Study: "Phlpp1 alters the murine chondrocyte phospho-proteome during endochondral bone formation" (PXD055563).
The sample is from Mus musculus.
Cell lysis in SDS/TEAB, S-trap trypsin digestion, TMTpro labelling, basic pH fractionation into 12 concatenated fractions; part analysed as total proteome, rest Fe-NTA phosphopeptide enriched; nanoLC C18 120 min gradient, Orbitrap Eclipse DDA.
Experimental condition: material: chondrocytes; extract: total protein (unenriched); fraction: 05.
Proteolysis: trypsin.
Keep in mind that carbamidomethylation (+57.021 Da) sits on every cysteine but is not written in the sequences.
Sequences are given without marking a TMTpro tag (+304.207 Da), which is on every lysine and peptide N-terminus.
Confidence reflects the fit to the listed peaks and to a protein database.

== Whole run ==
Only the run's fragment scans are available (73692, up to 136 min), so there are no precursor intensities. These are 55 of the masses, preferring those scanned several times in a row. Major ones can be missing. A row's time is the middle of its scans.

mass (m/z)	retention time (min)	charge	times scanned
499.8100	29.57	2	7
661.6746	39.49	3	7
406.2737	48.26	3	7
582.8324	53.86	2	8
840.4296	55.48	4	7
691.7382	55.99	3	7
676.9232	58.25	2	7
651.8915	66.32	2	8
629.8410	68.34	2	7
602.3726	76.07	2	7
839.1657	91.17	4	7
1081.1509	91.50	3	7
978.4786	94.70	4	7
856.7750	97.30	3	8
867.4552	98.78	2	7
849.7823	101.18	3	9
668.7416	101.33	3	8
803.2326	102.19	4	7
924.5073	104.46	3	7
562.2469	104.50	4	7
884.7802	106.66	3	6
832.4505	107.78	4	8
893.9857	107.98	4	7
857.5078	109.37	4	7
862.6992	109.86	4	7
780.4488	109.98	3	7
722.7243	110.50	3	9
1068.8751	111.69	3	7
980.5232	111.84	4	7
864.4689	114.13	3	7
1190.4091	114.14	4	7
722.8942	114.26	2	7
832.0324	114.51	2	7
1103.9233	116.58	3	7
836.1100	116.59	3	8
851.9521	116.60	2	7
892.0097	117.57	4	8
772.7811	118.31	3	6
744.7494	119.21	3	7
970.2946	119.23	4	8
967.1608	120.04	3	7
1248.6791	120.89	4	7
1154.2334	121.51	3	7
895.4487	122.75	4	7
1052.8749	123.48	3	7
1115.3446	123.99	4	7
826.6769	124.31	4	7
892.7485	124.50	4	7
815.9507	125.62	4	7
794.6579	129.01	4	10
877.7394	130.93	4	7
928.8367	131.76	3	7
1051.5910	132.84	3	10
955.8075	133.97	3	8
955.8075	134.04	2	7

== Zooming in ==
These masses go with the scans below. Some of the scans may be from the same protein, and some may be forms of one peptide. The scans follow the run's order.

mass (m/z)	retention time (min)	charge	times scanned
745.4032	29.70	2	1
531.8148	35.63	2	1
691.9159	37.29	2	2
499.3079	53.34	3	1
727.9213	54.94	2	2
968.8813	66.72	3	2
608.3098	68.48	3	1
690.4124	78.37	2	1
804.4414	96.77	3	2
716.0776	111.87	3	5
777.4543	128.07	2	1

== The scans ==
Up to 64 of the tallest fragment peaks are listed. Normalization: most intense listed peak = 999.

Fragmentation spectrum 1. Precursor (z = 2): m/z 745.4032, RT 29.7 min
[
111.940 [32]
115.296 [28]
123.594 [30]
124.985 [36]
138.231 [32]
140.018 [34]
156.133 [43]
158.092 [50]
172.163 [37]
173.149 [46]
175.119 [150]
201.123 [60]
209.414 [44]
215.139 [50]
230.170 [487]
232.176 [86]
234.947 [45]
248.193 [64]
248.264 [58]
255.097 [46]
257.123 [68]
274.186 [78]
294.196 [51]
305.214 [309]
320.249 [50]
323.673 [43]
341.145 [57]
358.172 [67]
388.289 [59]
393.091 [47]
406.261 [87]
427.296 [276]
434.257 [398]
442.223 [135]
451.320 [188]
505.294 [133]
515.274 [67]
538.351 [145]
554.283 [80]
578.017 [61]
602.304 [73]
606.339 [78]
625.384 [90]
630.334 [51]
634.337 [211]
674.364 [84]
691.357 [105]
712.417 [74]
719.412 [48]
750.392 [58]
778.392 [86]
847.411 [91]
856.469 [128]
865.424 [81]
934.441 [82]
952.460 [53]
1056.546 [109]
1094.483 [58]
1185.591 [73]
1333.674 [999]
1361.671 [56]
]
Candidate: EAEGSSSSK (0.99)
Ion assignments:
- 305.214: tag ion
- 406.261: a1
- 434.257: b1
- 451.320: y1
- 505.294: b2
- 538.351: y2
- 606.339: a3
- 625.384: y3
- 634.337: b3
- 691.357: b4
- 712.417: y4
- 750.392: a5
- 778.392: b5
- 847.411: b6-H2O
- 856.469: y6
- 865.424: b6
- 934.441: b7-H2O
- 952.460: b7
- 1056.546: y8

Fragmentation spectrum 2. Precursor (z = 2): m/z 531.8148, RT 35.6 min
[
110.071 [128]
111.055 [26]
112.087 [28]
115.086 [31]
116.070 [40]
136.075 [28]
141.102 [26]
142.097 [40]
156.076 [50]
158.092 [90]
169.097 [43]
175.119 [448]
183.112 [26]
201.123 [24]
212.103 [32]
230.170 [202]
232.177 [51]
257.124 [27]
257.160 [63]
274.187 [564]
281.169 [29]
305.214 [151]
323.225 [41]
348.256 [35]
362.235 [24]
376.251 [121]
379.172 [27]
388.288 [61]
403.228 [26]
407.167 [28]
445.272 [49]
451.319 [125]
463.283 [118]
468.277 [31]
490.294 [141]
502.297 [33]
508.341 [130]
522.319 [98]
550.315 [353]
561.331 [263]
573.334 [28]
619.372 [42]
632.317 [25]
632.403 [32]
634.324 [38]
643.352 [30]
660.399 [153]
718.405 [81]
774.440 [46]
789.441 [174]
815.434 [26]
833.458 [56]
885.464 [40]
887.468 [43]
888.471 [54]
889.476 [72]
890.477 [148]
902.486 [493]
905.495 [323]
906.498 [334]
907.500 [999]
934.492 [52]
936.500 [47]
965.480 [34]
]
Candidate: GQAVEVR (0.99)
Ion assignments:
- 112.087: imm(R-NH3)
- 158.092: y1-NH3
- 175.119: y1
- 257.160: y2-NH3
- 274.187: y2
- 305.214: tag ion
- 362.235: b1
- 403.228: y3
- 490.294: b2
- 502.297: y4
- 561.331: b3
- 573.334: y5
- 632.403: a4
- 660.399: b4
- 789.441: b5

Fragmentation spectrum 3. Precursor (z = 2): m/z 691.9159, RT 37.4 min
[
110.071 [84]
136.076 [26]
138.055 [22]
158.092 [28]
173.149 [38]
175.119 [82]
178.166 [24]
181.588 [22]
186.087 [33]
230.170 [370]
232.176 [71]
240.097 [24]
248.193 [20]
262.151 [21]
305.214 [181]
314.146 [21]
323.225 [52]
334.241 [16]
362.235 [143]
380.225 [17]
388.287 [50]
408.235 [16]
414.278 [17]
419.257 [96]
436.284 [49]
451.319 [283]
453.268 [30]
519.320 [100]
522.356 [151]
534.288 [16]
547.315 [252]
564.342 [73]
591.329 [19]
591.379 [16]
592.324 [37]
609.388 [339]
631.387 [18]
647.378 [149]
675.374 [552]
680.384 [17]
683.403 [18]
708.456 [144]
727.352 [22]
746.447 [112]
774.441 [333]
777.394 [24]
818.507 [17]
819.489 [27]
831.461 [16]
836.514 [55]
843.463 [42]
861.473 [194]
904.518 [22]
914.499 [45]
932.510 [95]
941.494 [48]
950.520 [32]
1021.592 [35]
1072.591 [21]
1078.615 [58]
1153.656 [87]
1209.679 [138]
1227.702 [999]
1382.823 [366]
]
Candidate: GGQQVSAK (0.99)
Ion assignments:
- 158.092: internal-GQ-CO
- 186.087: internal-GQ
- 305.214: tag ion
- 314.146: internal-GQQ
- 334.241: a1
- 362.235: b1
- 419.257: b2
- 451.319: y1
- 519.320: a3
- 522.356: y2
- 547.315: b3
- 591.379: y3-H2O
- 609.388: y3
- 647.378: a4
- 675.374: b4
- 683.403: parent-NH3++
- 708.456: y4
- 746.447: a5
- 774.441: b5
- 818.507: y5-H2O
- 819.489: y5-NH3
- 836.514: y5
- 843.463: b6-H2O
- 861.473: b6
- 904.518: a7
- 914.499: b7-H2O
- 932.510: b7
- 1021.592: y7
- 1382.823: parent

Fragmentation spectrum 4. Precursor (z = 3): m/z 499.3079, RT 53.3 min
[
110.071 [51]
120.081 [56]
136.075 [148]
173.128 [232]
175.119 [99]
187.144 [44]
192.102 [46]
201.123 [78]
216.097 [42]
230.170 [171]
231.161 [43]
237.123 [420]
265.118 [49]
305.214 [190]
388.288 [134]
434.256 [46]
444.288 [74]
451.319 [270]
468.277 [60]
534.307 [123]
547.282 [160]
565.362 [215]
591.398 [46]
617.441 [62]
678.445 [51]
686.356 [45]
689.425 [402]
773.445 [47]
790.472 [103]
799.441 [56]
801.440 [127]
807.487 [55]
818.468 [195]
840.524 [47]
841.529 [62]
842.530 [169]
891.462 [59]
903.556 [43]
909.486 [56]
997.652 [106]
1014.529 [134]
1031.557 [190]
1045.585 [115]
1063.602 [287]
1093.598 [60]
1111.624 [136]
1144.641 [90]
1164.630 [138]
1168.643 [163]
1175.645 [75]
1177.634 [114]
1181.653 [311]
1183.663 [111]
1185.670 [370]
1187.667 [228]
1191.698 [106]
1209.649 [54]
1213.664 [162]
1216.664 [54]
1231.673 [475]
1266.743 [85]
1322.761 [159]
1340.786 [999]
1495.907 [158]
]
Candidate: RIDEINK (0.98)
Ion assignments:
- 231.161: b1++
- 305.214: tag ion
- 451.319: y1
- 565.362: y2
- 678.445: y3
- 689.425: b3
- 790.472: a4
- 801.440: b4-NH3
- 807.487: y4
- 818.468: b4
- 1045.585: b6
- 1495.907: parent

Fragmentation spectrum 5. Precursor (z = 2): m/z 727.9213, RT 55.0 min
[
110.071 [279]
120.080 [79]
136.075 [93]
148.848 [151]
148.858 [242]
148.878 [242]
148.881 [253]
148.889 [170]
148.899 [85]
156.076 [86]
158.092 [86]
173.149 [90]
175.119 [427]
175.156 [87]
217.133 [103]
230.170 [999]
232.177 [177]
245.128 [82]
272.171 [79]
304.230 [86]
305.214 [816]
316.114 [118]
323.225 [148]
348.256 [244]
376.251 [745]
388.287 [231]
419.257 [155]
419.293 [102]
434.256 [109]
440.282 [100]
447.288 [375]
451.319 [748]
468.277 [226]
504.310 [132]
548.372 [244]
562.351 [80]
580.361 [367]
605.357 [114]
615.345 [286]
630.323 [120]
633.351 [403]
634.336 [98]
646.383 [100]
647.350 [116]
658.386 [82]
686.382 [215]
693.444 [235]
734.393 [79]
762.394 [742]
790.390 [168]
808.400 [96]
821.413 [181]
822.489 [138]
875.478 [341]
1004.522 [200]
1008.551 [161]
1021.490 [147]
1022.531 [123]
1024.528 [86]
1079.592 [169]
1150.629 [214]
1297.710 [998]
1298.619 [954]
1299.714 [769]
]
Candidate: AAGEELEK (0.99)
Ion assignments:
- 305.214: tag ion
- 316.114: internal-GEE
- 348.256: a1
- 376.251: b1
- 419.293: a2
- 447.288: b2
- 451.319: y1
- 504.310: b3
- 562.351: y2-H2O
- 580.361: y2
- 605.357: a4
- 615.345: b4-H2O
- 633.351: b4
- 693.444: y3
- 762.394: b5
- 822.489: y4
- 875.478: b6
- 1004.522: b7
- 1008.551: y6
- 1079.592: y7

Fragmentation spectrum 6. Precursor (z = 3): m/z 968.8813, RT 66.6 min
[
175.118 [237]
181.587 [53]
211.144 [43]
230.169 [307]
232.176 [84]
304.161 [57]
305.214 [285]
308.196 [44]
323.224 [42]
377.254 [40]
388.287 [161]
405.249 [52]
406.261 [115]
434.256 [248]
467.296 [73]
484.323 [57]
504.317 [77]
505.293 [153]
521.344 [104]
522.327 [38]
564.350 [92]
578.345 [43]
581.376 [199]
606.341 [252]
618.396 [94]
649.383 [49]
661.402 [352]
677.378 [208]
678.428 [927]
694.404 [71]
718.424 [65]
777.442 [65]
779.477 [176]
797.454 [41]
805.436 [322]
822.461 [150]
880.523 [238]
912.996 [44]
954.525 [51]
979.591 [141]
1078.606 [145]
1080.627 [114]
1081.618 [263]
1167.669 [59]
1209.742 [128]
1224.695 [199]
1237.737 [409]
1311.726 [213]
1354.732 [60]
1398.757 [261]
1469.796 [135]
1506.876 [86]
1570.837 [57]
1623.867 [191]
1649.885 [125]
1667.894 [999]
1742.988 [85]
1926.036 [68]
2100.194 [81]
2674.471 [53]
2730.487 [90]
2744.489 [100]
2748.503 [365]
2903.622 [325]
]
Candidate: EATAQKPTASSGSTVTTPPPLVR (0.99)
Ion assignments:
- 175.118: y1
- 211.144: internal-PL
- 305.214: tag ion
- 308.196: internal-PPL
- 405.249: internal-PPPL
- 406.261: a1
- 434.256: b1
- 467.296: y4-NH3
- 484.323: y4
- 504.317: internal-PPPLV
- 505.293: b2
- 564.350: y5-NH3
- 578.345: a3
- 581.376: y5
- 606.341: b3
- 649.383: a4
- 661.402: y6-NH3
- 677.378: b4
- 678.428: y6
- 718.424: b8++
- 777.442: a5
- 779.477: y7
- 797.454: b10++
- 805.436: b5
- 880.523: y8
- 912.996: b13++
- 954.525: b14-H2O++
- 979.591: y9
- 1167.669: y11
- 1209.742: a6
- 1224.695: y12
- 1237.737: b6
- 1311.726: y13
- 1398.757: y14
- 1469.796: y15
- 1506.876: b9
- 1570.837: y16
- 1649.885: y17-H2O
- 1667.894: y17
- 1926.036: b14
- 2100.194: y18

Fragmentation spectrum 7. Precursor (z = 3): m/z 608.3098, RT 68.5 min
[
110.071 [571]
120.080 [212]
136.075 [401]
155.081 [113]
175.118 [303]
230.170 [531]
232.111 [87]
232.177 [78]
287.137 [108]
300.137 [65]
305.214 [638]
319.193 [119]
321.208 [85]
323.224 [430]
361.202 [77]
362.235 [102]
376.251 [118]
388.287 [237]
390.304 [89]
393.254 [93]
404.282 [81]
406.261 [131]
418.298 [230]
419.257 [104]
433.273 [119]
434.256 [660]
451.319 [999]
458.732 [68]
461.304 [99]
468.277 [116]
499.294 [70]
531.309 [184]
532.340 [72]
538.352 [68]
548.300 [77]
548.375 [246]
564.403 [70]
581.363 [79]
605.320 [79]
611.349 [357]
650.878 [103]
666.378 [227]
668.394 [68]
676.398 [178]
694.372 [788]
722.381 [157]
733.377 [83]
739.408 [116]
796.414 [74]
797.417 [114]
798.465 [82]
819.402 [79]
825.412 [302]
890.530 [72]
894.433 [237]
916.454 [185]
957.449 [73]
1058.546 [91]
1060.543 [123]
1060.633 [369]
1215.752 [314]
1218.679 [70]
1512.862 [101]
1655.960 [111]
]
Candidate: EPYMCVQCK (0.99)
Ion assignments:
- 136.075: imm(Y)
- 305.214: tag ion
- 406.261: a1
- 434.256: b1
- 451.319: y1
- 531.309: b2
- 611.349: y2
- 666.378: a3
- 694.372: b3
- 722.381: y3-NH3
- 739.408: y3
- 797.417: a4
- 825.412: b4

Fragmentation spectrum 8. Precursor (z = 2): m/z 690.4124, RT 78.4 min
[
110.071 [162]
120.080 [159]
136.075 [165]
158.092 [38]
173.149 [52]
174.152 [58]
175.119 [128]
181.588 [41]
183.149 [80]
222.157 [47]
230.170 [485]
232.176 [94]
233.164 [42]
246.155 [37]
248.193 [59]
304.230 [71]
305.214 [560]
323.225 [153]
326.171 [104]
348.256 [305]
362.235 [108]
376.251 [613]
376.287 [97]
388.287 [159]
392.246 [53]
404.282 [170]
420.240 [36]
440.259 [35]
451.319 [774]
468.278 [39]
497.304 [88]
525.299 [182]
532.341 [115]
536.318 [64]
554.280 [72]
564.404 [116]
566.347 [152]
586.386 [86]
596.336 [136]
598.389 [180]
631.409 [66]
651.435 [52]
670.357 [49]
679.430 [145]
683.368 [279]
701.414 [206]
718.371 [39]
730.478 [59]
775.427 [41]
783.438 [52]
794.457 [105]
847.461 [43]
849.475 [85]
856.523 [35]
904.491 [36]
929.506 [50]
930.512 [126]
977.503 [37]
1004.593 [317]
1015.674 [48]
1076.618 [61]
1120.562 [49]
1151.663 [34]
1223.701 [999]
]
Candidate: GYASVFK (0.98)
Ion assignments:
- 120.080: imm(F)
- 136.075: imm(Y)
- 305.214: tag ion
- 362.235: b1
- 451.319: y1
- 497.304: a2
- 525.299: b2
- 596.336: b3
- 598.389: y2
- 683.368: b4
- 929.506: b6
Likely also present: APLDLDK, 2+, precursor 690.42. Ions: y2 566.347, b3 586.386, y3 679.430, b4 701.414, y4 794.457, y6 1004.593

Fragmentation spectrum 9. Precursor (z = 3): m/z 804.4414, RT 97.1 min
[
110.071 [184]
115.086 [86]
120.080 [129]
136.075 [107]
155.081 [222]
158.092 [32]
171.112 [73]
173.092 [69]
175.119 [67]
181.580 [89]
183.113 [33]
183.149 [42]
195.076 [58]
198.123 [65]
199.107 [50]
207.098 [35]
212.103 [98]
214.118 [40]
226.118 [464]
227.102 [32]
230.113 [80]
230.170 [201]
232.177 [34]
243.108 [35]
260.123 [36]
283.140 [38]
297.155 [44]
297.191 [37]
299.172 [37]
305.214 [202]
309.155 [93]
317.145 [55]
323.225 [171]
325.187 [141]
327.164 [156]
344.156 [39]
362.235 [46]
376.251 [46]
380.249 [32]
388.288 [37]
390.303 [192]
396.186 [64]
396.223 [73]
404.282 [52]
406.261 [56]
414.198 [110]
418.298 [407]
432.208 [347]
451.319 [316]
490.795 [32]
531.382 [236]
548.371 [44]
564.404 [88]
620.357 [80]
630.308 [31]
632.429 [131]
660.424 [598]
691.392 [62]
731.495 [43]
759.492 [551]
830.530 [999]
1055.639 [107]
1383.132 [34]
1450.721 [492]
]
Candidate: IIEVAPQVATQNVNPTPGATS (0.90)
Ion assignments:
- 155.081: internal-PG
- 171.112: internal-VA
- 173.092: internal-AT
- 198.123: internal-PQ-CO
- 199.107: internal-PT
- 207.098: y2
- 212.103: internal-NP
- 214.118: internal-NV
- 226.118: internal-PQ
- 230.113: internal-TQ
- 243.108: internal-QN
- 260.123: y3-H2O
- 297.155: internal-APQ
- 299.172: internal-QVA
- 305.214: tag ion
- 317.145: y4-H2O
- 325.187: internal-PQV
- 327.164: internal-TPGA
- 344.156: internal-TQN
- 390.303: a1
- 396.223: internal-VAPQ
- 414.198: y5-H2O
- 418.298: b1
- 432.208: y5
- 531.382: b2
- 630.308: y7
- 632.429: a3
- 660.424: b3
- 731.495: a4
- 759.492: b4
- 830.530: b5
- 1055.639: b7

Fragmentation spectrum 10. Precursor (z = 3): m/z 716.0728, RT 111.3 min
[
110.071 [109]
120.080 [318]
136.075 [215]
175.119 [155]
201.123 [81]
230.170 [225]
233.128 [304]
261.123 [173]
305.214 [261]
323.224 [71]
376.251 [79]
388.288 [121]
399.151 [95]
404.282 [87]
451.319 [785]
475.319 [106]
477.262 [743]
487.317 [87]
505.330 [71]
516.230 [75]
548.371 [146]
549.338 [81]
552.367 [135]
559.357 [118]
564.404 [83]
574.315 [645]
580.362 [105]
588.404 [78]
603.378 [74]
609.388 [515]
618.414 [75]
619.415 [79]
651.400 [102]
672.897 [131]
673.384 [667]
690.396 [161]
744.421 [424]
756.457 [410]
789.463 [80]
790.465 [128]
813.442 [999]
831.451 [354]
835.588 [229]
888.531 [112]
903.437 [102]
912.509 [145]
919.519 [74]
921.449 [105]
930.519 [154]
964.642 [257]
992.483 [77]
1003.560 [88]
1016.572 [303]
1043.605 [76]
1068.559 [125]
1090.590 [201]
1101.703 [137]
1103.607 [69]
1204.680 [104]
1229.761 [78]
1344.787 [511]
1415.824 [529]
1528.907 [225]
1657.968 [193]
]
Candidate: GDPVASVLSPYFGTK (0.99)
Ion assignments:
- 120.080: imm(F)
- 136.075: imm(Y)
- 201.123: internal-LS
- 233.128: internal-PY-CO
- 261.123: internal-PY
- 305.214: tag ion
- 451.319: y1
- 477.262: b2
- 552.367: y2
- 574.315: b3
- 609.388: y3
- 673.384: b4
- 744.421: b5
- 756.457: y4
- 813.442: b6-H2O
- 831.451: b6
- 912.509: b7-H2O
- 919.519: y5
- 930.519: b7
- 1016.572: y6
- 1043.605: b8
- 1103.607: y7

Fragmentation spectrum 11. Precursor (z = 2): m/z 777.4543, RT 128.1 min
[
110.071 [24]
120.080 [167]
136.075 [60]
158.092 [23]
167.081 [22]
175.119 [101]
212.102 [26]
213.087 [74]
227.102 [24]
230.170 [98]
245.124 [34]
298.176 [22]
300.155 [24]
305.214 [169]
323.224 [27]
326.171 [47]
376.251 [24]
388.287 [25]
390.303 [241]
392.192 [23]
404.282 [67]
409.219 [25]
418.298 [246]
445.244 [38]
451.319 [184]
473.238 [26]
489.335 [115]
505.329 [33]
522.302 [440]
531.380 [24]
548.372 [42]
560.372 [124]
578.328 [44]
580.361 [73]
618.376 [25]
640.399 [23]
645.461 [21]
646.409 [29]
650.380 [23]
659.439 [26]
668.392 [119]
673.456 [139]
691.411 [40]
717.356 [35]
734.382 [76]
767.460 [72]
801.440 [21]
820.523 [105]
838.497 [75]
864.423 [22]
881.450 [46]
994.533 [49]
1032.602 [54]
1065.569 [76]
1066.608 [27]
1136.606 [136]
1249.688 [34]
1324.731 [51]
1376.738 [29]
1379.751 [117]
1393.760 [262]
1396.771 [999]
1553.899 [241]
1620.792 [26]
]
Candidate: LAALFPDLFSR (0.99)
Ion assignments:
- 120.080: imm(F)
- 158.092: y1-NH3
- 175.119: y1
- 245.124: y2-NH3
- 305.214: tag ion
- 326.171: internal-PDL
- 390.303: a1
- 392.192: y3-NH3
- 409.219: y3
- 418.298: b1
- 473.238: internal-LFPD
- 489.335: b2
- 522.302: y4
- 560.372: b3
- 645.461: a4
- 673.456: b4
- 717.356: y6-NH3
- 734.382: y6
- 820.523: b5
- 864.423: y7-NH3
- 881.450: y7
- 994.533: y8
- 1032.602: b7
- 1065.569: y9
- 1136.606: y10
- 1553.899: parent

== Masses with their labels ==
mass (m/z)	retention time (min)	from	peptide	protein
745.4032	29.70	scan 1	EAEGSSSSK	Med12
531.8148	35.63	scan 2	GQAVEVR	Med12
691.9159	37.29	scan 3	GGQQVSAK	Gatad2a
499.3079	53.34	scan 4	RIDEINK	Smc1a
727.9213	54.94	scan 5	AAGEELEK	Med12 (or a close relative)
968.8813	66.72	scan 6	EATAQKPTASSGSTVTTPPPLVR	Gatad2a
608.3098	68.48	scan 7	EPYMCVQCK	Gatad2a
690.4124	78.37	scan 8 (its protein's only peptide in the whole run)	GYASVFK	Nabp2 (rests on one peptide)
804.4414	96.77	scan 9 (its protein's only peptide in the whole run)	IIEVAPQVATQNVNPTPGATS	Sephs1 (rests on one peptide)
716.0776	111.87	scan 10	GDPVASVLSPYFGTK	Minpp1
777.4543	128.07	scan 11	LAALFPDLFSR	Minpp1

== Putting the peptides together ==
- Scans 1, 2 and 5: 3 peptides of Mediator of RNA polymerase II transcription subunit 12 (Med12, A2AGH6). These scans cover residues 433-439, 649-657 and 1447-1454 of its 2190 residues. 1 of the peptides could also come from a close relative.
- Scans 3, 6 and 7: 3 peptides of Transcriptional repressor p66 alpha (Gatad2a, Q8CHY6). These scans cover residues 169-191, 222-229 and 412-420 of its 629 residues.
- Scans 10 and 11: 2 peptides of Multiple inositol polyphosphate phosphatase 1 (Minpp1, Q9Z2L6). These scans cover residues 36-50 and 155-165 of its 481 residues.